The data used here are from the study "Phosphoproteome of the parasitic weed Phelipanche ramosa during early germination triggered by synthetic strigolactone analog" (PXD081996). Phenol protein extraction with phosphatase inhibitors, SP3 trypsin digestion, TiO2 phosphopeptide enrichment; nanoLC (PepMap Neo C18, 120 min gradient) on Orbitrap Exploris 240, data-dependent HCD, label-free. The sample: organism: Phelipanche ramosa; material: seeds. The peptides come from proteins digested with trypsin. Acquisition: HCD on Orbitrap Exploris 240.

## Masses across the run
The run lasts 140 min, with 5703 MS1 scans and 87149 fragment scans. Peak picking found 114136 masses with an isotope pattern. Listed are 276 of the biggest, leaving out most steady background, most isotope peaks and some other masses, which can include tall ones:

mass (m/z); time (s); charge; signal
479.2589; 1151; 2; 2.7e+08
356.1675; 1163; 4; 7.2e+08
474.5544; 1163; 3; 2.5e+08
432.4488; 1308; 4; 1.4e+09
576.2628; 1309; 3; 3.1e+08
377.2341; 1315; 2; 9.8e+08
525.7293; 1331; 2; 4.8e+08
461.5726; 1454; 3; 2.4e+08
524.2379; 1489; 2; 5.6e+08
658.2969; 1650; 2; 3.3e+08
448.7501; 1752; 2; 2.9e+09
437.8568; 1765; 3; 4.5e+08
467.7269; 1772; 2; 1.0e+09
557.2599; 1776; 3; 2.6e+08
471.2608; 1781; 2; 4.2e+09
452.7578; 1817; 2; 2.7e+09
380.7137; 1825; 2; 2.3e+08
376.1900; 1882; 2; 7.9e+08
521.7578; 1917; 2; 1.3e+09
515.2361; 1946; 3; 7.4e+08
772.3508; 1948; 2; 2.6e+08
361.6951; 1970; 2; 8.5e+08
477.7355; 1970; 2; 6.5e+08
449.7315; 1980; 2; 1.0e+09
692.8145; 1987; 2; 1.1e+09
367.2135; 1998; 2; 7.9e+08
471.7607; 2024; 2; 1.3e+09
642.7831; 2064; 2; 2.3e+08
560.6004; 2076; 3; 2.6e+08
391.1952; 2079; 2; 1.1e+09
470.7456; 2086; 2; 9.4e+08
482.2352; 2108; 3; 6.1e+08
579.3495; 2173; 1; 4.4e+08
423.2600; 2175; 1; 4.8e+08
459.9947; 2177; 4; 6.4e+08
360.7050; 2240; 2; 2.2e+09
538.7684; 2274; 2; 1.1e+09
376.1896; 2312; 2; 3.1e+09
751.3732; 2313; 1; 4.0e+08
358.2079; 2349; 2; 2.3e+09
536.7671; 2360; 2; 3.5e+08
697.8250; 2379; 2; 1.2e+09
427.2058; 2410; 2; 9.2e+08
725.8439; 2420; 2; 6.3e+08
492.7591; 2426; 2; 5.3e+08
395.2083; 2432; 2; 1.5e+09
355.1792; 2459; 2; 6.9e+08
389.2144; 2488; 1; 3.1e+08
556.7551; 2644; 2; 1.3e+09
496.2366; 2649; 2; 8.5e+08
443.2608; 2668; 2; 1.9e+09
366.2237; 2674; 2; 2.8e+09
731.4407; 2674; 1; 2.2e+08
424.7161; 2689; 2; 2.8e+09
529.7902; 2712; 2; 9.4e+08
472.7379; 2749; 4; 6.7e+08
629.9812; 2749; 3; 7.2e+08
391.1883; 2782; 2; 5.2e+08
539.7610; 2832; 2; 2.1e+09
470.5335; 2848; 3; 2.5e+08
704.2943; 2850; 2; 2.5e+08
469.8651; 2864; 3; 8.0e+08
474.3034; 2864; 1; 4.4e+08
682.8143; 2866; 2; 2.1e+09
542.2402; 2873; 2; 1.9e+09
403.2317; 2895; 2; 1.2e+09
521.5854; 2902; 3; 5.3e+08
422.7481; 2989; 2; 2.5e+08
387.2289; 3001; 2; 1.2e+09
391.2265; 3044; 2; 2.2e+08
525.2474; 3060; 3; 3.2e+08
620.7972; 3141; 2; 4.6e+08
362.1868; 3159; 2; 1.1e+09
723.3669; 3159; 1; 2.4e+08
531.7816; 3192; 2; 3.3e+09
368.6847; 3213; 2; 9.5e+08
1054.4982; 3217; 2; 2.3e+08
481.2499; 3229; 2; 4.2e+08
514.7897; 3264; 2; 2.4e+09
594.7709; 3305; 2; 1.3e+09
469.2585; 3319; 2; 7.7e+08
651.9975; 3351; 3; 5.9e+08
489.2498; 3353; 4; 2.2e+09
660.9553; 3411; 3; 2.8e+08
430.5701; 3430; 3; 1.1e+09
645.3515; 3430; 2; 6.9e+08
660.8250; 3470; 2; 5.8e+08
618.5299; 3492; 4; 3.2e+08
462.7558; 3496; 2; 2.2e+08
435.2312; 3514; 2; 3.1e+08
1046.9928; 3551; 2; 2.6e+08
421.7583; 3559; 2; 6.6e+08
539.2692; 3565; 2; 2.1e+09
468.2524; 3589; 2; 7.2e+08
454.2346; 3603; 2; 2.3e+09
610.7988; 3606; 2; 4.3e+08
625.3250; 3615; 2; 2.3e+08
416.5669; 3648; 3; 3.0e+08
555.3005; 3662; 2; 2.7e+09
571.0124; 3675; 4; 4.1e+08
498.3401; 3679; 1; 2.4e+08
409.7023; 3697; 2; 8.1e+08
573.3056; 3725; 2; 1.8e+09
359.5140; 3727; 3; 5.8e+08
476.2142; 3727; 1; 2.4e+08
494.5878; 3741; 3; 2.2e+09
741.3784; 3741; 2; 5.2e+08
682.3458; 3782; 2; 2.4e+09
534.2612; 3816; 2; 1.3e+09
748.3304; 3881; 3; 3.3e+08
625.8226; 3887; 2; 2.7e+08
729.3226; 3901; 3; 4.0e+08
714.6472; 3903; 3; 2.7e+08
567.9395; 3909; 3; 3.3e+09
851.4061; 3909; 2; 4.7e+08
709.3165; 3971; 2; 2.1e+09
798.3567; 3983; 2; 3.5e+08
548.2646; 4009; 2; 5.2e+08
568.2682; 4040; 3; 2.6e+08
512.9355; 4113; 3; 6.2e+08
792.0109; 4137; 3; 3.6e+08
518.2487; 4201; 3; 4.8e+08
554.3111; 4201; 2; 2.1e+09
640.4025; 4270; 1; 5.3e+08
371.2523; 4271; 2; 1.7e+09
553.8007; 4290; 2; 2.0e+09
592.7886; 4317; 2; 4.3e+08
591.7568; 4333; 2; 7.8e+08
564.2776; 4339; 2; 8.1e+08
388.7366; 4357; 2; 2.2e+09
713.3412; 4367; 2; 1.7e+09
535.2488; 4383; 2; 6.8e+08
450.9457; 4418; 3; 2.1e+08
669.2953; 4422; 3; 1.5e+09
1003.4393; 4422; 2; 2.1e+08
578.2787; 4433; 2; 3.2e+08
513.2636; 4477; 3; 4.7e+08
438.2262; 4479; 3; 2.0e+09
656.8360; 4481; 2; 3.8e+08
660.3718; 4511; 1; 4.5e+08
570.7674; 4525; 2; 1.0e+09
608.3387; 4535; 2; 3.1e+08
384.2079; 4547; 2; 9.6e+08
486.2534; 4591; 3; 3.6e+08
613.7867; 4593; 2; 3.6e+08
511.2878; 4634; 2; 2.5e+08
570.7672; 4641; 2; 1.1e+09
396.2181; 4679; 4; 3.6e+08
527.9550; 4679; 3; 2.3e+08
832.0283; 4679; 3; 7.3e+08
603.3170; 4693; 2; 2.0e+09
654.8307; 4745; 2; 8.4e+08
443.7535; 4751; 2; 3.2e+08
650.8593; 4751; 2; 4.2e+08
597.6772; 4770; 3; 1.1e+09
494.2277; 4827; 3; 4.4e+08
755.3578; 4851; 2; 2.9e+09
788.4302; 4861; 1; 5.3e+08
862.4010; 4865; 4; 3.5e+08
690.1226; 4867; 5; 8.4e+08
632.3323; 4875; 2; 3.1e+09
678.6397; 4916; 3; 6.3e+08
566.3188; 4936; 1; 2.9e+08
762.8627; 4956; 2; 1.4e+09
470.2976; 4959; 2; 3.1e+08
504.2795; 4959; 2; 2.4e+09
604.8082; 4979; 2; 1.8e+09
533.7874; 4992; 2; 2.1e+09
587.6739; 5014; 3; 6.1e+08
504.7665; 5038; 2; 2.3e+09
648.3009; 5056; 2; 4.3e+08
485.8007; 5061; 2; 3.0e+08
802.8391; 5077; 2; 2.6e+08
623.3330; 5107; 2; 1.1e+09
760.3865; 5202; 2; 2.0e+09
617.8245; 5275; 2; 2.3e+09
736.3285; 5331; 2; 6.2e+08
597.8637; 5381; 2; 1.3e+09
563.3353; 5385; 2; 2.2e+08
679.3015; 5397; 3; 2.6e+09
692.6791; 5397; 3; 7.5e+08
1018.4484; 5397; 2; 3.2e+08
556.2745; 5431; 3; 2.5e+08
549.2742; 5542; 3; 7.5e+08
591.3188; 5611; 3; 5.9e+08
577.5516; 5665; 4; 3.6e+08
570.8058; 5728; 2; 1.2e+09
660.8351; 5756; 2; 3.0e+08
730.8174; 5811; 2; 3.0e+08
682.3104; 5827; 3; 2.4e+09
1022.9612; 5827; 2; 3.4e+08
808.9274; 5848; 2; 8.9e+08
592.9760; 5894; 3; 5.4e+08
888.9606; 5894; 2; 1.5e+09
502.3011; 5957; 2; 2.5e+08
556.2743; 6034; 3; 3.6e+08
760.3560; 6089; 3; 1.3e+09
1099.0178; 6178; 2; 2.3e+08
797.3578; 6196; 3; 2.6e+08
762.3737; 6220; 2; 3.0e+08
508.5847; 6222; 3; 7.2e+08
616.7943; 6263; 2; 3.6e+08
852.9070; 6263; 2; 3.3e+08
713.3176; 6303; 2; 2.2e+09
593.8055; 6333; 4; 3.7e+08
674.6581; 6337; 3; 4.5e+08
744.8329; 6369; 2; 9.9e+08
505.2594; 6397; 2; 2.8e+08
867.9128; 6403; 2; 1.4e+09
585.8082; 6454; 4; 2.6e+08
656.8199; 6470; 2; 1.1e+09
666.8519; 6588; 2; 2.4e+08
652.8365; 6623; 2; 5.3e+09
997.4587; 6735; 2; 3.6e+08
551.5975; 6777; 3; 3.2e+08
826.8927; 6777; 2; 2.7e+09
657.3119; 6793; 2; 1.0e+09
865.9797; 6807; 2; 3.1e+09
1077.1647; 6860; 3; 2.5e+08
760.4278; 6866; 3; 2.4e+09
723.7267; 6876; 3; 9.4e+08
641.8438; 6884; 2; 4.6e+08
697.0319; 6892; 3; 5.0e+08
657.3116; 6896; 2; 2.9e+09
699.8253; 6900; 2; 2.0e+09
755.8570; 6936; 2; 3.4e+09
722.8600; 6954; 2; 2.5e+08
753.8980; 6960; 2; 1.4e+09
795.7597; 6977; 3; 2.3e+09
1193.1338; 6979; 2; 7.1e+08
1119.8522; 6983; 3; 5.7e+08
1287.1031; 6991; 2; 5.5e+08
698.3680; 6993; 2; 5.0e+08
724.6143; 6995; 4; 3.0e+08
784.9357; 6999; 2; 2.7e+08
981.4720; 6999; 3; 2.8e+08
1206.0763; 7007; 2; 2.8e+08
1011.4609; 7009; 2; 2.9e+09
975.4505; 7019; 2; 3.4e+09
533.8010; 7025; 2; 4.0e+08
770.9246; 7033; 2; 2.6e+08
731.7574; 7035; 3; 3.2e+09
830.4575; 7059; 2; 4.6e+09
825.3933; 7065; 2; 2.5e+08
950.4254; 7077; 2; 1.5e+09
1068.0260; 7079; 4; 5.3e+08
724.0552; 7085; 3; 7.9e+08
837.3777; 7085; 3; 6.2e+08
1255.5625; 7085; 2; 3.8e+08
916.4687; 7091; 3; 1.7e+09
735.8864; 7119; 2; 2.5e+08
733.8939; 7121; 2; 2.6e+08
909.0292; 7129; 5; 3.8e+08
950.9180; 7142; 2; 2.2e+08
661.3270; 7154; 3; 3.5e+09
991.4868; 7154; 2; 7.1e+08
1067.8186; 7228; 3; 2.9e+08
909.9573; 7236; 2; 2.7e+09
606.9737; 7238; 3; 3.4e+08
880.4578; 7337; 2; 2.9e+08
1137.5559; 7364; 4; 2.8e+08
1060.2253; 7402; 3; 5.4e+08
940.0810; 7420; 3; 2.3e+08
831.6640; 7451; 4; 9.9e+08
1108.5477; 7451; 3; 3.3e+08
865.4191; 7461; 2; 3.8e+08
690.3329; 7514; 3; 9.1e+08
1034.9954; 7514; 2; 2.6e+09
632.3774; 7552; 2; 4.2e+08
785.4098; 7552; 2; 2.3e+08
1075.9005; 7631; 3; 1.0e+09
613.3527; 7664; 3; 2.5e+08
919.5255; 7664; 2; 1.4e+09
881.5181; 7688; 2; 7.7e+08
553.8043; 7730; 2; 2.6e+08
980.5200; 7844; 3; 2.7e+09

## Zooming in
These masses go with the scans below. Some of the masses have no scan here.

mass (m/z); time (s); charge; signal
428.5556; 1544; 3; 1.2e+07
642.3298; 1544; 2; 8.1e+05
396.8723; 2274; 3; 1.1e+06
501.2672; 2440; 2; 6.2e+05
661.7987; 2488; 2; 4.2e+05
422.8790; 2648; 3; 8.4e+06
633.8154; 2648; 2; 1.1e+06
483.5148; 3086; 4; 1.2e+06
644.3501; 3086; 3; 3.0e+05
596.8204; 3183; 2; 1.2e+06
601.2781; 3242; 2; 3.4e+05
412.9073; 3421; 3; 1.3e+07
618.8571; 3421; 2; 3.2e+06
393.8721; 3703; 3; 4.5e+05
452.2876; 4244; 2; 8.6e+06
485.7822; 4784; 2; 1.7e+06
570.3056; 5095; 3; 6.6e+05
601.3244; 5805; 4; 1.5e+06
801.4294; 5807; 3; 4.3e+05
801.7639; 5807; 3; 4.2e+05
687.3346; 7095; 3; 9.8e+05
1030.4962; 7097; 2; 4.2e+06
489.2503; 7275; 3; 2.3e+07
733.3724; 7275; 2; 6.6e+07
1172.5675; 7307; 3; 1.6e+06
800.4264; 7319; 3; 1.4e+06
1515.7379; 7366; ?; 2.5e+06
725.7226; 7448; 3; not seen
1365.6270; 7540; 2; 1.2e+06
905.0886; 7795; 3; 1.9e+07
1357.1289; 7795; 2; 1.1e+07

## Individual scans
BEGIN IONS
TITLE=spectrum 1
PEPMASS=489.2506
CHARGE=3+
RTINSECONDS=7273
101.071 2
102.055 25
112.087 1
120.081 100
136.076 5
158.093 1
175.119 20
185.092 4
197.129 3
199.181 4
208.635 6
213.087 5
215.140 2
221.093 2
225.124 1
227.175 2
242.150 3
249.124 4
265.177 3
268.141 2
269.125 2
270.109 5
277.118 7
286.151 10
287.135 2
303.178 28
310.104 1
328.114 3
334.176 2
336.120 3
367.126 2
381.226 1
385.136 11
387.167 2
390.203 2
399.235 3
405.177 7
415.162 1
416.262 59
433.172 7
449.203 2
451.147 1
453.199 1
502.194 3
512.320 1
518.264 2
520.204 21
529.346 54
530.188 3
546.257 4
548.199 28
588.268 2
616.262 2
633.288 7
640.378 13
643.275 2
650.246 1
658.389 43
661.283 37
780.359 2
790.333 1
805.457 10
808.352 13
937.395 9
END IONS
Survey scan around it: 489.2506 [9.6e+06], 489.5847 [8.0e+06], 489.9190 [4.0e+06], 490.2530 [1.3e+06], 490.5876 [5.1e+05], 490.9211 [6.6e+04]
Candidates:
  DPDGYLFEILQR (99%)
Interpreted peaks: 120.081 -> immonium F, 416.262 -> y3, 529.346 -> y4, 658.389 -> y5, 661.283 -> b6, 548.199 -> b5, 303.178 -> y2, 102.055 -> immonium E, 520.204 -> a5, 175.119 -> y1, 808.352 -> b7, 640.378 -> y5-H2O, 385.136 -> b4, 286.151 -> y2-NH3, 805.457 -> y6, 937.395 -> b8, 433.172 -> int(PDGY), 277.118 -> int(FE), 633.288 -> a6, 208.635 -> y3 2+, 213.087 -> b2, 270.109 -> int(PDG), 136.076 -> immonium Y, 249.124 -> int(FE-CO), 199.181 -> int(IL-CO), 546.257 -> int(PDGYL), 185.092 -> a2, 399.235 -> y3-NH3, 242.150 -> int(LQ), 265.177 -> y4 2+, 530.188 -> b5-H2O, 328.114 -> b3, 336.120 -> int(DGY), 643.275 -> b6-H2O, 334.176 -> int(GYL), 101.071 -> immonium Q, 227.175 -> int(IL), 390.203 -> int(LFE), 449.203 -> int(DGYL), 367.126 -> b4-H2O, 780.359 -> a7, 221.093 -> int(GY), 158.093 -> y1-NH3, 310.104 -> b3-H2O, 112.087 -> immonium R-NH3, 512.320 -> y4-NH3

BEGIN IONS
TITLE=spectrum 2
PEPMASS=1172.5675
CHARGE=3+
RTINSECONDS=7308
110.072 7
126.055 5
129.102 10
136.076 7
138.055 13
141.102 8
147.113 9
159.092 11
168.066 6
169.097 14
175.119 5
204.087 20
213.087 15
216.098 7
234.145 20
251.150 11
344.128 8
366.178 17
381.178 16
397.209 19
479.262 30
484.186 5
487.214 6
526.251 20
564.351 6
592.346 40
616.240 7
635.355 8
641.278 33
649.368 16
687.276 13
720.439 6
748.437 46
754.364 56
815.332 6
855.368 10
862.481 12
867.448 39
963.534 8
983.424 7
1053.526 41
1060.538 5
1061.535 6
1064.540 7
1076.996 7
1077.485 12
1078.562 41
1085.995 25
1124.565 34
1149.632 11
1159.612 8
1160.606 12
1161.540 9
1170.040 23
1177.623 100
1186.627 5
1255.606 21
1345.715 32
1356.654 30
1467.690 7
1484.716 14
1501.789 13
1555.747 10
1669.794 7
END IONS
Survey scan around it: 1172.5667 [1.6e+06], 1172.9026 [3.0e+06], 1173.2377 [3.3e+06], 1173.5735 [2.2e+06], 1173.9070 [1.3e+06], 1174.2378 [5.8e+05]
Candidates:
  IHDLIGVNTDVPAPDMGTNAQTMAWILDEYSK (99%)
Interpreted peaks: 1177.623 -> b11, 754.364 -> y6, 748.437 -> b7, 1053.526 -> y8, 1078.562 -> b10, 592.346 -> b5, 867.448 -> y7, 1124.565 -> y9, 641.278 -> y5, 1345.715 -> b13, 479.262 -> b4, 1356.654 -> y11, 1085.995 -> y19 2+, 1170.040 -> y21 2+, 1255.606 -> y10, 234.145 -> y2, 526.251 -> y4, 397.209 -> y3, 366.178 -> b3, 649.368 -> b6, 381.178 -> int(PAPD), 213.087 -> int(PD), 1484.716 -> y12, 169.097 -> int(PA), 862.481 -> b8, 1160.606 -> b11-NH3, 1077.485 -> y19-NH3 2+, 1149.632 -> a11, 159.092 -> immonium W, 251.150 -> b2, 1555.747 -> y13, 129.102 -> y1-H2O, 147.113 -> y1, 1159.612 -> b11-H2O, 141.102 -> int(PA-CO), 344.128 -> int(PDM), 963.534 -> b9, 1076.996 -> y19-H2O 2+, 216.098 -> int(NT), 110.072 -> immonium H, 1467.690 -> y12-NH3, 1669.794 -> y14, 616.240 -> int(PDMGTN), 136.076 -> immonium Y, 564.351 -> a5, 1061.535 -> b10-NH3, 720.439 -> a7, 1060.538 -> b10-H2O

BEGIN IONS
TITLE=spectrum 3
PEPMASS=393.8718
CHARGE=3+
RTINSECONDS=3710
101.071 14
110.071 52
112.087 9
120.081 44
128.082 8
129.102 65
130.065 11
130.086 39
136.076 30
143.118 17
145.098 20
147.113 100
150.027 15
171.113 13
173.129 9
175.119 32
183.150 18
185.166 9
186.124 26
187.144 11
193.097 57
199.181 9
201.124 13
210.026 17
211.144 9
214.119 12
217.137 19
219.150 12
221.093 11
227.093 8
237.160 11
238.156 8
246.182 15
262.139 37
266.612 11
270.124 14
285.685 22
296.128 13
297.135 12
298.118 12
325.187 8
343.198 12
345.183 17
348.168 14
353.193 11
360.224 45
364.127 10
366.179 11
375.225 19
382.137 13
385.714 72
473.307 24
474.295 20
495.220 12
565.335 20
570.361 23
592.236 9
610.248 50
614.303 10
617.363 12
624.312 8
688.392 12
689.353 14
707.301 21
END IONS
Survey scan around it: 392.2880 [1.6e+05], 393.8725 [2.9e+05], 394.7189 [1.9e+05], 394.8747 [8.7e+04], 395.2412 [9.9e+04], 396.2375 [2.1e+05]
Candidates:
  DEHLDPINVK (99%)
Interpreted peaks: 147.113 -> y1, 129.102 -> y1-H2O, 110.071 -> immonium H, 610.248 -> b5, 360.224 -> y3, 130.086 -> y1-NH3, 473.307 -> y4, 570.361 -> y5, 285.685 -> y5 2+, 707.301 -> b6, 246.182 -> y2, 382.137 -> b3, 495.220 -> b4, 343.198 -> y6 2+, 237.160 -> y4 2+, 366.179 -> int(HLD), 364.127 -> b3-H2O, 592.236 -> b5-H2O, 325.187 -> int(PIN)

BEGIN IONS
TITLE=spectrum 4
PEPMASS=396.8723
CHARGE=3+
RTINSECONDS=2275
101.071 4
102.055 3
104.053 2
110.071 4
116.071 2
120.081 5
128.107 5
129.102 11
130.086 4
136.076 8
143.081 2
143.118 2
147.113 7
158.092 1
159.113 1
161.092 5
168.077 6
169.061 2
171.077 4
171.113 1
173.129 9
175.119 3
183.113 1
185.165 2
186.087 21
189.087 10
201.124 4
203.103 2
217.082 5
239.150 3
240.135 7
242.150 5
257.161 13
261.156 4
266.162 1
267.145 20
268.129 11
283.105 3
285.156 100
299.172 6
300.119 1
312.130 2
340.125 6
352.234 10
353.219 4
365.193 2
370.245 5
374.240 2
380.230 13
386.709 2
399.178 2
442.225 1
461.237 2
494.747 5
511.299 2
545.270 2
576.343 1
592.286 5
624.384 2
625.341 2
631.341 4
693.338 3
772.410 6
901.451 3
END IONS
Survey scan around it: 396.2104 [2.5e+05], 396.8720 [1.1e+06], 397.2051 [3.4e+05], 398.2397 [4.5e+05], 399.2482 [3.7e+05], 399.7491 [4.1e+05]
Candidates:
  VTSEFNHINK (99%)
Interpreted peaks: 129.102 -> y1-H2O, 173.129 -> a2, 147.113 -> y1, 772.410 -> y6, 120.081 -> immonium F, 494.747 -> y8 2+, 261.156 -> y2, 201.124 -> b2, 110.071 -> immonium H, 130.086 -> y1-NH3, 901.451 -> y7, 102.055 -> immonium E, 625.341 -> y5, 511.299 -> y4, 545.270 -> y9 2+, 374.240 -> y3, 386.709 -> y6 2+, 442.225 -> y7-H2O 2+, 183.113 -> b2-H2O

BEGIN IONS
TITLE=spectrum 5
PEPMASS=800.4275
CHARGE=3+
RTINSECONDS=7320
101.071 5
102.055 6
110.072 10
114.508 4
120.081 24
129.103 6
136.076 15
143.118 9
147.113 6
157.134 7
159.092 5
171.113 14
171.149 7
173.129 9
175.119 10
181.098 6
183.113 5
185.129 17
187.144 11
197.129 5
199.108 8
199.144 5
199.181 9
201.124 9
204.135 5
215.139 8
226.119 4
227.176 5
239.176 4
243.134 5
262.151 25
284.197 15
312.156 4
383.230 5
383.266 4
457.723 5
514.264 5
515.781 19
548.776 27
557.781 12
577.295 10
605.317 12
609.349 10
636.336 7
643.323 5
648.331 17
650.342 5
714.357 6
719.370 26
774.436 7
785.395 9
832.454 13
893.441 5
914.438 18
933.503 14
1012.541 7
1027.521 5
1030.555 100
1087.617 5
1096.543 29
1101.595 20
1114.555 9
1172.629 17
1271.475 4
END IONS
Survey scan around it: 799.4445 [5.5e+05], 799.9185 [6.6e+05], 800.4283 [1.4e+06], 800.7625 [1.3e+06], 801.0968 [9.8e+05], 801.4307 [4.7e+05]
Candidates:
  WTVQQAAELSIAAPTIAASLDSR (99%)
Interpreted peaks: 1030.555 -> y10, 1096.543 -> b10-H2O, 719.370 -> y7, 262.151 -> y2, 1101.595 -> y11, 515.781 -> y10 2+, 914.438 -> b8, 185.129 -> int(IA), 648.331 -> y6, 1172.629 -> y12, 171.113 -> int(PT-CO), 933.503 -> y9, 832.454 -> y8, 187.144 -> int(TI-CO), 175.119 -> y1, 577.295 -> y5, 1114.555 -> b10, 201.124 -> int(TV), 785.395 -> b7, 173.129 -> int(TV-CO), 215.139 -> int(TI), 199.108 -> int(PT), 157.134 -> int(IA-CO), 1012.541 -> y10-H2O, 102.055 -> immonium E, 181.098 -> int(PT-H2O), 714.357 -> b6, 183.113 -> int(TV-H2O), 1027.521 -> b9, 159.092 -> immonium W, 101.071 -> immonium Q, 197.129 -> int(TI-H2O), 243.134 -> int(EL), 383.230 -> int(APTI), 643.323 -> b5

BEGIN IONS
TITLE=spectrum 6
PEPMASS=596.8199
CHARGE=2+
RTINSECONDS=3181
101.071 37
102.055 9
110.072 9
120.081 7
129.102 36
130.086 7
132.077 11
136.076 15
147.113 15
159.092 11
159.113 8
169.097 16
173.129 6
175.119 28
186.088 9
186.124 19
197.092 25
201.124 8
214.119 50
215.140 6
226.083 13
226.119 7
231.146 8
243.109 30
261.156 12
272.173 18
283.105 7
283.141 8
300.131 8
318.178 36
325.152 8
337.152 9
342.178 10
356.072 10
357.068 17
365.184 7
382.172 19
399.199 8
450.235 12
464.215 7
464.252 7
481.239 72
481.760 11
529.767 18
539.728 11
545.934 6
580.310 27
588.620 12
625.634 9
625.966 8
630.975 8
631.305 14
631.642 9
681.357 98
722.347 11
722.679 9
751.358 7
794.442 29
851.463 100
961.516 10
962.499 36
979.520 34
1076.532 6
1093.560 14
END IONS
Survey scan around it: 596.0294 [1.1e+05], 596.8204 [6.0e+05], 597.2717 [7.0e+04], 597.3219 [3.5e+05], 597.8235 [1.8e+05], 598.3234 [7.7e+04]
Candidates:
  VNQGLTVYGNK (99%)
Interpreted peaks: 851.463 -> y8, 681.357 -> y6, 481.239 -> y4, 214.119 -> b2, 101.071 -> immonium Q, 129.102 -> y1-H2O, 962.499 -> y9-NH3, 318.178 -> y3, 979.520 -> y9, 243.109 -> int(NQ), 794.442 -> y7, 580.310 -> y5, 197.092 -> b2-NH3, 382.172 -> b4-NH3, 186.124 -> a2, 136.076 -> immonium Y, 147.113 -> y1, 1093.560 -> y10, 261.156 -> y2, 961.516 -> y9-H2O, 342.178 -> b3, 186.088 -> int(QG), 325.152 -> b3-NH3, 300.131 -> int(NQG), 399.199 -> b4, 201.124 -> int(TV), 130.086 -> y1-NH3, 464.215 -> y4-NH3, 173.129 -> int(TV-CO), 215.140 -> int(LT), 1076.532 -> y10-NH3

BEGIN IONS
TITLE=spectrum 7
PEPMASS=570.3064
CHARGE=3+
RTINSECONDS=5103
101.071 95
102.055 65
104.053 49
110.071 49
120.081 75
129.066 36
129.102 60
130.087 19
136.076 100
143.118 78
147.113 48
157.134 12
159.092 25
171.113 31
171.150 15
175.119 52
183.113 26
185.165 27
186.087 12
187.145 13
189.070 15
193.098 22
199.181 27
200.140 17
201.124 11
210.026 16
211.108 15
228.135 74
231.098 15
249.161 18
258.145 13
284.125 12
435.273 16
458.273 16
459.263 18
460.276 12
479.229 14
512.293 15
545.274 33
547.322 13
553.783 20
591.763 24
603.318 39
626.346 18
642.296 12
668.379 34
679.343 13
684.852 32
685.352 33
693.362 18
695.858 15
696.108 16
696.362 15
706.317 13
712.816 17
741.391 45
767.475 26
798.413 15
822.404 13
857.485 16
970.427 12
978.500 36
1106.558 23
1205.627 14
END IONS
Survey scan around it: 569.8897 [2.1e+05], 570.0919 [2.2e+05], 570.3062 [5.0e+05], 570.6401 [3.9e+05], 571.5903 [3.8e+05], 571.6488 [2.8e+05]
Candidates:
  LNLYVQGNKED[+14.0157]FVR (45%)
  LNLYVQGNKE[+14.0157]DFVR (20%)
  another sequence or form (35%)
Localization is not certain.
Interpreted peaks for the leading candidate: 136.076 -> immonium Y, 101.071 -> immonium Q, 120.081 -> immonium F, 228.135 -> b2, 102.055 -> immonium E, 175.119 -> y1, 741.391 -> y12 2+, 603.318 -> y10 2+, 978.500 -> y8, 685.352 -> y11 2+ 13C, 545.274 -> y9-NH3 2+, 684.852 -> y11 2+, 1106.558 -> y9, 553.783 -> y9 2+, 200.140 -> a2, 211.108 -> b2-NH3, 798.413 -> y13 2+, 1205.627 -> y10, 679.343 -> y5

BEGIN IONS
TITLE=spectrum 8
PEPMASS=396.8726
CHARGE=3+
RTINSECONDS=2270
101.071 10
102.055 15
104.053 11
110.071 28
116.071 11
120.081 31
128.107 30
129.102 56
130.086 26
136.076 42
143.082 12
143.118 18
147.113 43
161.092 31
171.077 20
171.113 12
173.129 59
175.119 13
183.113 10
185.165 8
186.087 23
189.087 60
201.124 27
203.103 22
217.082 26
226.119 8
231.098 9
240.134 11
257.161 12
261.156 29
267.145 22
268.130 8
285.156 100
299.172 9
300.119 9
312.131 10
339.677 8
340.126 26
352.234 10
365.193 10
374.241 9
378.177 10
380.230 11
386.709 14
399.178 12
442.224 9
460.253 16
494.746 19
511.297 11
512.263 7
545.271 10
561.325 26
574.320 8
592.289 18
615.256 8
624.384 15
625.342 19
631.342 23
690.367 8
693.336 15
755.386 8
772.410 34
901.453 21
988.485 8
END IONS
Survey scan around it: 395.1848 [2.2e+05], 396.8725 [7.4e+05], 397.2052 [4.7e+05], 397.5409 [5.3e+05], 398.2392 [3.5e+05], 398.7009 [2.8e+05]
Same precursor as scan 4 and at about the same time. The peaks in common include scan 4's y3, y4, y5, y6, y6 2+, y7, y8 2+ and y9 2+.
Candidates:
  VTSEFNHINK (99%)
Interpreted peaks: 173.129 -> a2, 129.102 -> y1-H2O, 147.113 -> y1, 772.410 -> y6, 120.081 -> immonium F, 261.156 -> y2, 110.071 -> immonium H, 201.124 -> b2, 130.086 -> y1-NH3, 901.453 -> y7, 625.342 -> y5, 494.746 -> y8 2+, 102.055 -> immonium E, 386.709 -> y6 2+, 399.178 -> int(FNH), 511.297 -> y4, 183.113 -> b2-H2O, 365.193 -> int(NHI), 545.271 -> y9 2+, 442.224 -> y7-H2O 2+, 374.241 -> y3, 755.386 -> y6-NH3, 988.485 -> y8, 512.263 -> int(FNHI)

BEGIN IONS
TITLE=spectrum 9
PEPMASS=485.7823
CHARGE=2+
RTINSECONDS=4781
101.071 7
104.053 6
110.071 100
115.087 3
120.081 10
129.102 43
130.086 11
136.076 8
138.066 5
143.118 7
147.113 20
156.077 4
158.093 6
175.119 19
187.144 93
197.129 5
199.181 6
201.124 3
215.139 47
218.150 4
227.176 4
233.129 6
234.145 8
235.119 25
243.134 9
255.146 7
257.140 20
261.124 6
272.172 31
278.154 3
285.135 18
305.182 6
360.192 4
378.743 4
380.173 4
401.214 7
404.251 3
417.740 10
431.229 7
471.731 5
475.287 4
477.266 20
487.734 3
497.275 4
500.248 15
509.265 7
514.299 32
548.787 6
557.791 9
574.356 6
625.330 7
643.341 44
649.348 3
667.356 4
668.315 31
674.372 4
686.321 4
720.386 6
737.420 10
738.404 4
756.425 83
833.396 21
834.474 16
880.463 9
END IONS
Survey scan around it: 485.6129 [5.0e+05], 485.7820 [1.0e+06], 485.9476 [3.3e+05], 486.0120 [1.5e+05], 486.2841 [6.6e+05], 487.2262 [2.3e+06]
Candidates:
  TLLELEPR (99%)
Interpreted peaks: 187.144 -> a2, 756.425 -> y6, 215.139 -> b2, 643.341 -> y5, 514.299 -> y4, 272.172 -> y2, 477.266 -> prec-NH3 2+, 175.119 -> y1, 243.134 -> int(LE), 625.330 -> y5-H2O, 255.146 -> y2-NH3, 401.214 -> y3, 158.093 -> y1-NH3, 199.181 -> int(LL-CO), 197.129 -> b2-H2O, 497.275 -> y4-NH3, 227.176 -> int(LL)

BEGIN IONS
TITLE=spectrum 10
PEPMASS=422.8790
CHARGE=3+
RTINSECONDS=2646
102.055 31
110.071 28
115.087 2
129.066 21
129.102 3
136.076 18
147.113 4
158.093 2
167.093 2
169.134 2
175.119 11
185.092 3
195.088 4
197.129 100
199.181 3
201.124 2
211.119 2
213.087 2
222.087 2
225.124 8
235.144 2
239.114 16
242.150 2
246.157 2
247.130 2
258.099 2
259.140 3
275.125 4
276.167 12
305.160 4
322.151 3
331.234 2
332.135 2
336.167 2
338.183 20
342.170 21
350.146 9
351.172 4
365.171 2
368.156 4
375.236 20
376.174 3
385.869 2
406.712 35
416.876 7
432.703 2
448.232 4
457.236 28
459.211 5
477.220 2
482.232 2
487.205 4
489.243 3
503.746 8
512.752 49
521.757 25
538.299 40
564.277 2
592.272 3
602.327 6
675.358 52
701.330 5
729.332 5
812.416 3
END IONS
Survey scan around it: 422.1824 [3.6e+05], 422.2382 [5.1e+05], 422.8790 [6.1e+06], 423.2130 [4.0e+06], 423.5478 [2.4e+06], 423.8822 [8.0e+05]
Candidates:
  [-17.0265]-QIETHHYVTR (99%)
Interpreted peaks: 197.129 -> a2, 675.358 -> y5, 512.752 -> y8-H2O 2+, 538.299 -> y4, 406.712 -> y6 2+, 102.055 -> immonium E, 110.071 -> immonium H, 457.236 -> y7 2+, 521.757 -> y8 2+, 338.183 -> y5 2+, 375.236 -> y3, 136.076 -> immonium Y, 239.114 -> int(TH), 276.167 -> y2, 175.119 -> y1, 350.146 -> int(ETH-H2O), 225.124 -> b2, 416.876 -> prec-H2O 3+, 729.332 -> b6, 368.156 -> int(ETH), 305.160 -> y7 3+, 448.232 -> y7-H2O 2+, 275.125 -> int(HH), 812.416 -> y6, 376.174 -> int(THH), 592.272 -> b5, 259.140 -> y2-NH3, 365.171 -> b6 2+, 211.119 -> int(TH-CO), 158.093 -> y1-NH3, 564.277 -> a5, 385.869 -> y9 3+, 201.124 -> int(VT), 247.130 -> int(HH-CO)

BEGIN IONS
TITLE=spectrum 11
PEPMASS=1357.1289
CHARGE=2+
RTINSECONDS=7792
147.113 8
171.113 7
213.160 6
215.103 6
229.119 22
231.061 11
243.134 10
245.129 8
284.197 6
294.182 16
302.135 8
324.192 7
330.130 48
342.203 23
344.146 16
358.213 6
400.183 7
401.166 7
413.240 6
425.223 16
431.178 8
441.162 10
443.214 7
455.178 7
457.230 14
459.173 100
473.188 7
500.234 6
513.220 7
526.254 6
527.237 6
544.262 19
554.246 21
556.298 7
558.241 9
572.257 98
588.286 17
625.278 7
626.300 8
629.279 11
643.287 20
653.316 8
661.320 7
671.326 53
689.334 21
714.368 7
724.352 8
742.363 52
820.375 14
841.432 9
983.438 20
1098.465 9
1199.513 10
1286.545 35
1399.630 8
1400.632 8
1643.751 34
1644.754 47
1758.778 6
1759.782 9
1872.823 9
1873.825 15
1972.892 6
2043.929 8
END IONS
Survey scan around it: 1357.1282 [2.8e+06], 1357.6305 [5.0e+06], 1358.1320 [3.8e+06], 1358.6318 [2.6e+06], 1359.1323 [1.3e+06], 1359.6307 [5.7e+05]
Candidates:
  DDVELVAVNDPFISTDYMTYMFK (99%)
Interpreted peaks: 459.173 -> b4, 572.257 -> b5, 671.326 -> b6, 742.363 -> b7, 330.130 -> b3, 1644.754 -> y13 13C, 1286.545 -> y10, 1643.751 -> y13, 342.203 -> int(VEL), 229.119 -> int(VE), 689.334 -> y5, 554.246 -> b5-H2O, 983.438 -> y7, 544.262 -> a5, 588.286 -> y4, 425.223 -> y3, 294.182 -> y2, 344.146 -> int(DVE), 1873.825 -> y15 13C, 820.375 -> y6, 457.230 -> int(DVEL), 231.061 -> b2, 441.162 -> b4-H2O, 243.134 -> int(EL), 1199.513 -> y9, 841.432 -> b8, 1098.465 -> y8, 1872.823 -> y15, 1759.782 -> y14 13C, 302.135 -> a3, 1400.632 -> y11 13C, 724.352 -> b7-H2O, 1399.630 -> y11, 245.129 -> int(PF), 431.178 -> a4, 147.113 -> y1, 653.316 -> b6-H2O, 324.192 -> int(VEL-H2O), 714.368 -> a7, 661.320 -> int(PFISTD), 400.183 -> int(AVND), 171.113 -> int(VA), 413.240 -> int(ELVA), 284.197 -> int(LVA), 215.103 -> int(DV), 1758.778 -> y14, 213.160 -> int(LV), 358.213 -> int(PFI)

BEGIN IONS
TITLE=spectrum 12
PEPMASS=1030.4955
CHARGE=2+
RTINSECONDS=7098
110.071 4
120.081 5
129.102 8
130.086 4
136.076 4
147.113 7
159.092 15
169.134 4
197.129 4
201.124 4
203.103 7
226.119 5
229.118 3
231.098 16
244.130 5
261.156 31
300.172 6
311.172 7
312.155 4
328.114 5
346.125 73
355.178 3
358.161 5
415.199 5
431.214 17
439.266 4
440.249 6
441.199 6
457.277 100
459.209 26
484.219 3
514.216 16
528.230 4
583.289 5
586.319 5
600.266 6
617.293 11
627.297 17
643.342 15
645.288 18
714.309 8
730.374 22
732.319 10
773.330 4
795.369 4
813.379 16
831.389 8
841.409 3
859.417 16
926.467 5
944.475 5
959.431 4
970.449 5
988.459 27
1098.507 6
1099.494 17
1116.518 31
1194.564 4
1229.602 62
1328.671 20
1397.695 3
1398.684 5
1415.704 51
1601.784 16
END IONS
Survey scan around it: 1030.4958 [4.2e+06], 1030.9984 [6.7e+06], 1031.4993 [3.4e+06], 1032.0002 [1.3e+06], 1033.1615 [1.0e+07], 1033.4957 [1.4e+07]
Candidates:
  TEDLWSVLQEESGEPVNK (99%)
Interpreted peaks: 457.277 -> y4, 346.125 -> b3, 1229.602 -> y11, 1415.704 -> y13, 1116.518 -> y10, 261.156 -> y2, 988.459 -> y9, 459.209 -> b4, 730.374 -> y7, 1328.671 -> y12, 645.288 -> b5, 1099.494 -> y10-NH3, 431.214 -> a4, 231.098 -> b2, 859.417 -> y8, 1601.784 -> y14, 813.379 -> b7-H2O, 159.092 -> immonium W, 643.342 -> y6, 617.293 -> a5, 732.319 -> b6, 714.309 -> b6-H2O, 129.102 -> y1-H2O, 831.389 -> b7, 147.113 -> y1, 203.103 -> a2, 311.172 -> int(PVN), 440.249 -> y4-NH3, 1098.507 -> y10-H2O, 441.199 -> b4-H2O, 300.172 -> int(LW), 970.449 -> y9-H2O, 1398.684 -> y13-NH3, 244.130 -> y2-NH3, 358.161 -> int(EDL), 586.319 -> y5, 926.467 -> b8-H2O, 415.199 -> int(DLW), 944.475 -> b8, 328.114 -> b3-H2O, 130.086 -> y1-NH3, 169.134 -> int(PV-CO), 197.129 -> int(PV), 201.124 -> int(DL-CO), 439.266 -> y4-H2O, 229.118 -> int(DL), 841.409 -> y8-H2O, 1397.695 -> y13-H2O

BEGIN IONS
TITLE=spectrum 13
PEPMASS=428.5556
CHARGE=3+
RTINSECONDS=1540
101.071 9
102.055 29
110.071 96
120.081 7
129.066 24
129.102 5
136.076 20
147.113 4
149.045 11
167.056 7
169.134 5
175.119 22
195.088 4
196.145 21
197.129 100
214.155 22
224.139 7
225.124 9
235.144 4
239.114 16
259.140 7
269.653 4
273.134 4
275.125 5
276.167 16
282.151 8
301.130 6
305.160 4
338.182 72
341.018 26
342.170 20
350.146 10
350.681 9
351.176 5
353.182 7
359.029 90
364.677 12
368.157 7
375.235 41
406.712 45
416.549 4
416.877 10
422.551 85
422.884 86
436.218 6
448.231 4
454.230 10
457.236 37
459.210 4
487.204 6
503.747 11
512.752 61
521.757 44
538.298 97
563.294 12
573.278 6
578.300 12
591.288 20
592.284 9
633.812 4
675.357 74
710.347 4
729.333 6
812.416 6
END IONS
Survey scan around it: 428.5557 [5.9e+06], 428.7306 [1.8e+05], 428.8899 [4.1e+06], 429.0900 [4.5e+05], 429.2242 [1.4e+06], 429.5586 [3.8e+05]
Against scan 10, the neutral mass is about 17.03 Da heavier. Recurring here: that scan's y4, y5, y5 2+, y6, y6 2+, y7 2+, y7 3+ and y8 2+.
Candidates:
  QIETHHYVTR (99%)
Interpreted peaks: 538.298 -> y4, 110.071 -> immonium H, 422.884 -> prec-NH3 3+, 422.551 -> prec-H2O 3+, 675.357 -> y5, 338.182 -> y5 2+, 512.752 -> y8-H2O 2+, 406.712 -> y6 2+, 521.757 -> y8 2+, 375.235 -> y3, 457.236 -> y7 2+, 102.055 -> immonium E, 214.155 -> a2, 175.119 -> y1, 591.288 -> b5-H2O, 136.076 -> immonium Y, 239.114 -> int(TH), 276.167 -> y2, 364.677 -> b6-H2O 2+, 578.300 -> y9 2+, 350.146 -> int(ETH-H2O), 454.230 -> b4-H2O, 101.071 -> a1, 225.124 -> b2-NH3, 224.139 -> b2-H2O, 368.157 -> int(ETH), 259.140 -> y2-NH3, 353.182 -> b3-H2O, 301.130 -> int(HY), 729.333 -> b6-NH3, 812.416 -> y6, 275.125 -> int(HH), 448.231 -> y7-H2O 2+, 273.134 -> int(HY-CO), 269.653 -> y4 2+, 305.160 -> y7 3+

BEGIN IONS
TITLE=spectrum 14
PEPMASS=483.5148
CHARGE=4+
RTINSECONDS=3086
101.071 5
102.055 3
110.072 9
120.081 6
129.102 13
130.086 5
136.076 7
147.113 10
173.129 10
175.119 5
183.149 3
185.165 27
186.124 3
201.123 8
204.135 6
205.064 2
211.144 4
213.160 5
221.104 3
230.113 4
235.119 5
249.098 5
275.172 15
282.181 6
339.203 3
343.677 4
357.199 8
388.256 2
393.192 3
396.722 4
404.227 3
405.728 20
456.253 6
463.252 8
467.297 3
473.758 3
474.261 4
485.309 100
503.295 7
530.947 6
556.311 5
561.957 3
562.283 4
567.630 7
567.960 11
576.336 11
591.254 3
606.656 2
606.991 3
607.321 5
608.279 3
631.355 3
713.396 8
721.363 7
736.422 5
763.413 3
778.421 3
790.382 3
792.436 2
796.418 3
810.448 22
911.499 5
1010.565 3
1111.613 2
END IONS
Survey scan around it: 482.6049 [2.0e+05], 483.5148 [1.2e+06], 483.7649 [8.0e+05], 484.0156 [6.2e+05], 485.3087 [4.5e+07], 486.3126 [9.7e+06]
Candidates:
  LVQHENVTVTPHLGASTK (99%)
Interpreted peaks: 185.165 -> a2, 810.448 -> y8, 405.728 -> y8 2+, 129.102 -> y1-H2O, 576.336 -> y6, 147.113 -> y1, 110.072 -> immonium H, 463.252 -> y5, 713.396 -> y7, 357.199 -> y7 2+, 721.363 -> b6, 456.253 -> y9 2+, 530.947 -> y15 3+, 130.086 -> y1-NH3, 911.499 -> y9, 213.160 -> b2, 556.311 -> y11 2+, 607.321 -> b5, 101.071 -> immonium Q, 396.722 -> y8-H2O 2+, 606.991 -> y17 3+ 13C, 763.413 -> b14 2+, 102.055 -> immonium E, 1010.565 -> y10, 606.656 -> y17 3+, 1111.613 -> y11, 792.436 -> y8-H2O

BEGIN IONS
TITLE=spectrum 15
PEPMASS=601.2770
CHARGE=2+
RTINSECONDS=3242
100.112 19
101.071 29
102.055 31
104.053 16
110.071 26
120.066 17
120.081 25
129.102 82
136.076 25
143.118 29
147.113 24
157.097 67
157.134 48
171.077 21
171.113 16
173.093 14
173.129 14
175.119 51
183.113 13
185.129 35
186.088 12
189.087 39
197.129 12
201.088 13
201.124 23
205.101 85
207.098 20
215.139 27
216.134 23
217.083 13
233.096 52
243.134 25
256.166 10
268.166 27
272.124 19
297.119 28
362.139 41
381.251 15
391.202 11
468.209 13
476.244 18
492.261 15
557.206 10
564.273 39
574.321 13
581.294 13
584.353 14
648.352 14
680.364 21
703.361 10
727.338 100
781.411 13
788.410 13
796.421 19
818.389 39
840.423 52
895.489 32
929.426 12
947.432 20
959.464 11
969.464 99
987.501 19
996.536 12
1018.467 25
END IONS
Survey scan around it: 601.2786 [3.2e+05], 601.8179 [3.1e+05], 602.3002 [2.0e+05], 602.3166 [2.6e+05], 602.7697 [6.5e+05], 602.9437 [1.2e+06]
Candidates:
  TMEIYSNSTR (90%)
Interpreted peaks: 727.338 -> y6, 969.464 -> y8, 205.101 -> a2, 840.423 -> y7, 233.096 -> b2, 175.119 -> y1, 362.139 -> b3, 564.273 -> y5, 102.055 -> immonium E, 136.076 -> immonium Y, 104.053 -> immonium M

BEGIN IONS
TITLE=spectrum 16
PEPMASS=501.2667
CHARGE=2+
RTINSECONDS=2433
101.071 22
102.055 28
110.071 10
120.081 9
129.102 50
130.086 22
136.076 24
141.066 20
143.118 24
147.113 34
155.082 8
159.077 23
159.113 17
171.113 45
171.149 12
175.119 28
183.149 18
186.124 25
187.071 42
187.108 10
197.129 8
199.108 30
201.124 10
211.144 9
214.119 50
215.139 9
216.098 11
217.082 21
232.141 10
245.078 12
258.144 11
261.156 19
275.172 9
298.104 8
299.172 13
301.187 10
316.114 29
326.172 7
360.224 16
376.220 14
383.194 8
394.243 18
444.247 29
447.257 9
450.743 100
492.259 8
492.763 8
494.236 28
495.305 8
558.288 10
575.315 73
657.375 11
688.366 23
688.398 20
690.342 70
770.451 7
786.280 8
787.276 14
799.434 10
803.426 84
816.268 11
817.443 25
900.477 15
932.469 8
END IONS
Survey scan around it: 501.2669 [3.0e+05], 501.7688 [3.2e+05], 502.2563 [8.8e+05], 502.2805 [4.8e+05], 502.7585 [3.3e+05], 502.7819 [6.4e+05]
Candidates:
  TPLDQATQK (99%)
Interpreted peaks: 450.743 -> y8 2+, 803.426 -> y7, 575.315 -> y5, 690.342 -> y6, 129.102 -> y1-H2O, 171.113 -> a2, 147.113 -> y1, 199.108 -> b2, 101.071 -> immonium Q, 130.086 -> y1-NH3, 900.477 -> y8, 376.220 -> y3, 258.144 -> y2-NH3, 558.288 -> y5-NH3, 275.172 -> y2, 447.257 -> y4, 492.259 -> prec-H2O 2+, 492.763 -> prec-H2O 2+ 13C, 326.172 -> int(PLD)

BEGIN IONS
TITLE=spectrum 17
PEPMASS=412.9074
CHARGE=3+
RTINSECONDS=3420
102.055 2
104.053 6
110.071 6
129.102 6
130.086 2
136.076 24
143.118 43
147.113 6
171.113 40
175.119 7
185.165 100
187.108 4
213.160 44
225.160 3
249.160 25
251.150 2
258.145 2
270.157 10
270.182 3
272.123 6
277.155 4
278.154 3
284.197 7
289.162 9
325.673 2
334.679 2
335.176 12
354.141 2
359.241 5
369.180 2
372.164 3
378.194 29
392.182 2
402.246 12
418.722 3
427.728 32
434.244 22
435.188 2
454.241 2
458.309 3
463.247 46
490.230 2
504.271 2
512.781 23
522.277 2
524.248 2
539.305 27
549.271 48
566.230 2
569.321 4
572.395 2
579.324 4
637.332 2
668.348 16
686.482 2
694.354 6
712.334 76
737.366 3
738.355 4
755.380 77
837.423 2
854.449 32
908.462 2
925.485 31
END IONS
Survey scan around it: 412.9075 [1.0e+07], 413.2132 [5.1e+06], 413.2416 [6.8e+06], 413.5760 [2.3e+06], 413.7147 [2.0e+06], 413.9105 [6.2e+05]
Candidates:
  VLVAVSEHINR (99%)
Interpreted peaks: 185.165 -> a2, 755.380 -> y6, 463.247 -> y8 2+, 213.160 -> b2, 143.118 -> int(VA-CO), 171.113 -> int(VA), 427.728 -> y7 2+, 854.449 -> y7, 925.485 -> y8, 378.194 -> y6 2+, 539.305 -> y4, 512.781 -> y9 2+, 668.348 -> y5, 402.246 -> y3, 270.157 -> y4 2+, 289.162 -> y2, 175.119 -> y1, 284.197 -> int(LVA), 110.071 -> immonium H, 738.355 -> y6-NH3, 569.321 -> y10 2+, 187.108 -> int(VS), 270.182 -> int(VAV), 737.366 -> y6-H2O, 418.722 -> y7-H2O 2+, 258.145 -> int(AVS), 251.150 -> int(HI), 334.679 -> y5 2+, 325.673 -> y5-H2O 2+, 102.055 -> immonium E, 354.141 -> int(SEH), 454.241 -> y8-H2O 2+, 908.462 -> y8-NH3, 837.423 -> y7-NH3, 504.271 -> y9-NH3 2+, 522.277 -> y4-NH3

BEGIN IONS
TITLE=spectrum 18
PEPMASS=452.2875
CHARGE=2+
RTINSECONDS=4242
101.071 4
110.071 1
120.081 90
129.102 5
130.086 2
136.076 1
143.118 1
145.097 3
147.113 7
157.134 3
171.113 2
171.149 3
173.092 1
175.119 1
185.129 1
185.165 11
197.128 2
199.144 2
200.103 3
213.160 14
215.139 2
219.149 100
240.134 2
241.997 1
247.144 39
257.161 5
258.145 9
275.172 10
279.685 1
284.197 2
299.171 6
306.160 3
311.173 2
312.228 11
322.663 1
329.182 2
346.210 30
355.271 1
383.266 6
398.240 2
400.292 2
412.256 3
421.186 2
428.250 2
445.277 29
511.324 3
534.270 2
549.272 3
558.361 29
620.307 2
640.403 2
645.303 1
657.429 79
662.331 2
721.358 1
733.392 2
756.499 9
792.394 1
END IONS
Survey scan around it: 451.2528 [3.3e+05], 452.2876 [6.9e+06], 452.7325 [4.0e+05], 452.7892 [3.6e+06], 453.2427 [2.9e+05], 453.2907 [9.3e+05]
Candidates:
  FVVIVAQK (99%)
Interpreted peaks: 219.149 -> a2, 120.081 -> immonium F, 657.429 -> y6, 247.144 -> b2, 346.210 -> b3, 445.277 -> y4, 558.361 -> b5, 213.160 -> int(VI), 185.165 -> int(VI-CO), 312.228 -> int(VVI), 275.172 -> y2, 258.145 -> y2-NH3, 756.499 -> y7, 147.113 -> y1, 383.266 -> int(VIVA), 299.171 -> int(VAQ), 257.161 -> y2-H2O, 129.102 -> y1-H2O, 101.071 -> immonium Q, 200.103 -> int(AQ), 171.149 -> int(VV-CO), 412.256 -> int(IVAQ), 171.113 -> int(VA), 199.144 -> int(VV), 284.197 -> int(IVA), 640.403 -> y6-NH3, 329.182 -> y3-NH3, 428.250 -> y4-NH3, 130.086 -> y1-NH3, 143.118 -> int(VA-CO), 279.685 -> y5 2+

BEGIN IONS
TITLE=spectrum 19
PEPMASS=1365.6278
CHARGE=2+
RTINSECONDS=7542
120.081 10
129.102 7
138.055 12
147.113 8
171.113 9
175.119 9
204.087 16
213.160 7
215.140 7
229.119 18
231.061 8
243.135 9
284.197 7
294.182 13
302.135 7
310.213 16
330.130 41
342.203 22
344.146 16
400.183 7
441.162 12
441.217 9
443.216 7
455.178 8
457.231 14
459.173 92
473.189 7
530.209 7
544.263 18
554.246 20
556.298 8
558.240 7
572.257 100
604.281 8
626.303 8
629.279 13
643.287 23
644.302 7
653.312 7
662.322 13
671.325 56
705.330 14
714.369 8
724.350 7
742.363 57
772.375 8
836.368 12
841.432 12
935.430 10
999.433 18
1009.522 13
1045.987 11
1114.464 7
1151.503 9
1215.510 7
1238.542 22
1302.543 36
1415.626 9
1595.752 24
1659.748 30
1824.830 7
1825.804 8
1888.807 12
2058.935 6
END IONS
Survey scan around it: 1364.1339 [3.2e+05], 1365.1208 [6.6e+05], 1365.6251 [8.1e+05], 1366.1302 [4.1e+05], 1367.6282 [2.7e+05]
Candidates:
  DDVELVAVNDPFISTDYMTYM[+15.9949]FK isolated at M+1 (99%)
Interpreted peaks: 572.257 -> b5, 459.173 -> b4, 742.363 -> b7, 671.325 -> b6, 330.130 -> b3, 1302.543 -> y10, 1659.748 -> y13, 1595.752 -> y13-CH4SO, 1238.542 -> y10-CH4SO, 342.203 -> int(VEL), 554.246 -> b5-H2O, 229.119 -> int(VE), 999.433 -> y7, 544.263 -> a5, 344.146 -> int(DVE), 705.330 -> y5, 457.231 -> int(DVEL), 294.182 -> y2, 836.368 -> y6, 441.162 -> b4-H2O, 1888.807 -> y15, 841.432 -> b8, 120.081 -> immonium F, 935.430 -> y7-CH4SO, 1151.503 -> y9-CH4SO, 441.217 -> y3, 171.113 -> int(VA), 243.135 -> int(EL), 1415.626 -> y11, 772.375 -> y6-CH4SO, 604.281 -> y4, 231.061 -> b2, 147.113 -> y1, 714.369 -> a7, 215.140 -> int(EL-CO), 302.135 -> a3, 1114.464 -> y8, 1215.510 -> y9, 724.350 -> b7-H2O, 213.160 -> int(LV), 284.197 -> int(LVA), 129.102 -> y1-H2O, 653.312 -> b6-H2O, 400.183 -> int(AVND), 2058.935 -> y17

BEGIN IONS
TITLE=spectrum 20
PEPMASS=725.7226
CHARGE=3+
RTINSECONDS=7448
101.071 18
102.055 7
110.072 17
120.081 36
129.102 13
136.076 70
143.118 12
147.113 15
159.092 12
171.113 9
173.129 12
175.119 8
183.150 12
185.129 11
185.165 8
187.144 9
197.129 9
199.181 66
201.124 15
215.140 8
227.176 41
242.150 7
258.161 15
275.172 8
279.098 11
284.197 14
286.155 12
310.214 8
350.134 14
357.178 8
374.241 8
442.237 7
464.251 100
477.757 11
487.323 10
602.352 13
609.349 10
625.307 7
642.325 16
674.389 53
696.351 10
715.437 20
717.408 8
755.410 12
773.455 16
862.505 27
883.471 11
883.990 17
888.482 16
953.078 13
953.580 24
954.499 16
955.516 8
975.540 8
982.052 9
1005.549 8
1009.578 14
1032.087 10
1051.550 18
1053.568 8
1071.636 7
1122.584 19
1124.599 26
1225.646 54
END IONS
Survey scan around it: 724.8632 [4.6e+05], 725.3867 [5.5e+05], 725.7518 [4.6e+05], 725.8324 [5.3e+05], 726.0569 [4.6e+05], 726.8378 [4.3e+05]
Candidates:
  WVGGE[+14.0157]VLNALAYDVPIPGYK (85%)
  another sequence or form (15%)
Interpreted peaks: 464.251 -> y4, 136.076 -> immonium Y, 674.389 -> y6, 1122.584 -> y10, 1051.550 -> y9, 773.455 -> y7, 888.482 -> y8, 642.325 -> b6, 258.161 -> a2, 147.113 -> y1, 350.134 -> int(AYD), 129.102 -> y1-H2O, 159.092 -> immonium W, 286.155 -> b2, 755.410 -> b7, 357.178 -> int(VGGE[+14.0157]), 310.214 -> int(VPI), 1053.568 -> b10

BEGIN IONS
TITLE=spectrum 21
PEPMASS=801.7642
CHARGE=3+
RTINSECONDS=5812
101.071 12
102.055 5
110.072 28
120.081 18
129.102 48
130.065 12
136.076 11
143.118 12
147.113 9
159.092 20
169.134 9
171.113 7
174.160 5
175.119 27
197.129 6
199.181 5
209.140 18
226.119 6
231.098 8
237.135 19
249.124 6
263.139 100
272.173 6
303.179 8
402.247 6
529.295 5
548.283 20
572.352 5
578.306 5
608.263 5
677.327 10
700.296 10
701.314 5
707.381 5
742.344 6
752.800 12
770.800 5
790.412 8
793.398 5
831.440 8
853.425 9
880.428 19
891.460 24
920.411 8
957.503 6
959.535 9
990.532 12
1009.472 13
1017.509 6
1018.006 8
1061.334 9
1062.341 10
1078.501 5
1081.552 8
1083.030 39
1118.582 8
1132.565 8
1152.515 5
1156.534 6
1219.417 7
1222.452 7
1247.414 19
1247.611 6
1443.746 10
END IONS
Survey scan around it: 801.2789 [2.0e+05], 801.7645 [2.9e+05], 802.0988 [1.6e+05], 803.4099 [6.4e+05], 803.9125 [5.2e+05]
Candidates:
  KLQADQFKPVEQVTLEPFER isolated at M+1 (98%)
Interpreted peaks: 175.119 -> y1, 891.460 -> y7, 548.283 -> y4, 120.081 -> immonium F, 990.532 -> y8, 101.071 -> immonium Q, 1443.746 -> y12, 677.327 -> y5, 959.535 -> b8, 790.412 -> y6, 1118.582 -> y9, 831.440 -> b7, 226.119 -> y3 2+, 102.055 -> immonium E

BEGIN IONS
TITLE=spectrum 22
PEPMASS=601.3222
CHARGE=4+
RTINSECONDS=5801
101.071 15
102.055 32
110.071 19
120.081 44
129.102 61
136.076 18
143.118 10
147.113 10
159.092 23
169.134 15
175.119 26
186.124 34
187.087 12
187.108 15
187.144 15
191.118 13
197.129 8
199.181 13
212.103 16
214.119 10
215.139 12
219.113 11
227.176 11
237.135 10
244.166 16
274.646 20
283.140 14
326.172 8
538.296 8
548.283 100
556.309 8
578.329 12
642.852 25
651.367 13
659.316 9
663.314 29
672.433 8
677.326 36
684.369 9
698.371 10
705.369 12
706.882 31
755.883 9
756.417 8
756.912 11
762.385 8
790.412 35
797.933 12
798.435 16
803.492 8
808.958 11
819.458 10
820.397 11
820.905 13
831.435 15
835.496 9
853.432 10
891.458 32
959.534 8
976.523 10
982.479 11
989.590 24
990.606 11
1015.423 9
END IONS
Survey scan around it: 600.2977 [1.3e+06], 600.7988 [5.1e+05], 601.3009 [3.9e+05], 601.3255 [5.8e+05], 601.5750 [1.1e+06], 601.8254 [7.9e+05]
Candidates:
  KLQADQFKPVEQVTLEPFER (99%)
Interpreted peaks: 548.283 -> y4, 120.081 -> immonium F, 677.326 -> y5, 790.412 -> y6, 102.055 -> immonium E, 891.458 -> y7, 706.882 -> b12 2+, 175.119 -> y1, 642.852 -> b11 2+, 274.646 -> y4 2+, 798.435 -> b14-H2O 2+ 13C, 169.134 -> int(PV-CO), 101.071 -> immonium Q, 187.144 -> int(TL-CO), 831.435 -> b7, 215.139 -> int(TL), 797.933 -> b14-H2O 2+, 578.329 -> b10 2+, 756.912 -> b13 2+ 13C, 976.523 -> b17 2+, 698.371 -> b12-NH3 2+, 684.369 -> b6, 659.316 -> y5-H2O, 959.534 -> b8, 538.296 -> b14 3+, 756.417 -> b13 2+, 197.129 -> int(PV), 556.309 -> b5, 326.172 -> int(PVE)

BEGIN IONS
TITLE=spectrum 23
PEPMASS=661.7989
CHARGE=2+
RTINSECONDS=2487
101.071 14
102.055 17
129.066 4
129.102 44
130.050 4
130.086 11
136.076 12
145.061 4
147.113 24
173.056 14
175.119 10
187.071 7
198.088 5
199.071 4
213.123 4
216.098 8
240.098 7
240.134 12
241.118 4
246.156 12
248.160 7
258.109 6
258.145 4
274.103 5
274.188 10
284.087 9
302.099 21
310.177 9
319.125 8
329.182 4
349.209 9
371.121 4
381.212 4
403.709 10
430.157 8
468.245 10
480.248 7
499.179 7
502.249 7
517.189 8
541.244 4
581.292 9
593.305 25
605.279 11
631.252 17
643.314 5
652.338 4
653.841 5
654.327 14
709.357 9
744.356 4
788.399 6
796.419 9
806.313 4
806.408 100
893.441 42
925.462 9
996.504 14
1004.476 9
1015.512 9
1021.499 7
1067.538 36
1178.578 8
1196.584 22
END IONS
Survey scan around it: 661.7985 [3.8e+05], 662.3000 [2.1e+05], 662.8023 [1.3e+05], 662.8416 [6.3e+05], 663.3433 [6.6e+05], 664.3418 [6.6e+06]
Candidates:
  DGEQSPGATMTTK (99%)
Interpreted peaks: 806.408 -> y8, 129.102 -> y1-H2O, 893.441 -> y9, 147.113 -> y1, 302.099 -> b3, 102.055 -> immonium E, 173.056 -> b2, 101.071 -> immonium Q, 130.086 -> y1-NH3, 403.709 -> y8 2+, 284.087 -> b3-H2O, 349.209 -> y3, 709.357 -> y7, 1004.476 -> y10-NH3, 581.292 -> y5, 216.098 -> int(QS), 430.157 -> b4, 517.189 -> b5, 240.098 -> int(EQ-H2O), 502.249 -> y10-H2O 2+, 248.160 -> y2, 187.071 -> int(GE), 499.179 -> b5-H2O, 480.248 -> y4, 1021.499 -> y10, 788.399 -> y8-H2O, 258.109 -> int(EQ), 274.103 -> a3, 198.088 -> int(QS-H2O), 145.061 -> a2, 129.066 -> int(GA), 652.338 -> y6

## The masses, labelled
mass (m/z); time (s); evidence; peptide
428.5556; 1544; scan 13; QIETHHYVTR
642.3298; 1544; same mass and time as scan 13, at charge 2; QIETHHYVTR
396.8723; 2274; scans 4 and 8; VTSEFNHINK
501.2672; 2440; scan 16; TPLDQATQK
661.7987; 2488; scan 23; DGEQSPGATMTTK
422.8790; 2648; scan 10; [-17.0265]-QIETHHYVTR
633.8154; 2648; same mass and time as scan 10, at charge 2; [-17.0265]-QIETHHYVTR
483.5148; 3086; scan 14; LVQHENVTVTPHLGASTK
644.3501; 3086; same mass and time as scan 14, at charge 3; LVQHENVTVTPHLGASTK
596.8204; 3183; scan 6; VNQGLTVYGNK
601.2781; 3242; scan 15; TMEIYSNSTR
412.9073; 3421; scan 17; VLVAVSEHINR
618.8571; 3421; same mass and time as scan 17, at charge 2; VLVAVSEHINR
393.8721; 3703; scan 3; DEHLDPINVK
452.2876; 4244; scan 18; FVVIVAQK
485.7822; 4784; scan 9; TLLELEPR
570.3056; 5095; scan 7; LNLYVQGNKED[+14.0157]FVR (only a guess)
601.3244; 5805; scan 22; KLQADQFKPVEQVTLEPFER
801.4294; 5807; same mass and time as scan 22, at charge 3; KLQADQFKPVEQVTLEPFER
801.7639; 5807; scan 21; KLQADQFKPVEQVTLEPFER isolated at M+1
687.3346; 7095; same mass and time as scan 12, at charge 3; TEDLWSVLQEESGEPVNK
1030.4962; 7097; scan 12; TEDLWSVLQEESGEPVNK
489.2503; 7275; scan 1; DPDGYLFEILQR
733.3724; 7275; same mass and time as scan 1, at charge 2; DPDGYLFEILQR
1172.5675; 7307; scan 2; IHDLIGVNTDVPAPDMGTNAQTMAWILDEYSK
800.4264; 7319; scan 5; WTVQQAAELSIAAPTIAASLDSR
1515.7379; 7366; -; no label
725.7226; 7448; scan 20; WVGGE[+14.0157]VLNALAYDVPIPGYK
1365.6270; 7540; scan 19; DDVELVAVNDPFISTDYMTYM[+15.9949]FK isolated at M+1
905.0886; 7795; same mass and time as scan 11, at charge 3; DDVELVAVNDPFISTDYMTYMFK
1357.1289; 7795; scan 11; DDVELVAVNDPFISTDYMTYMFK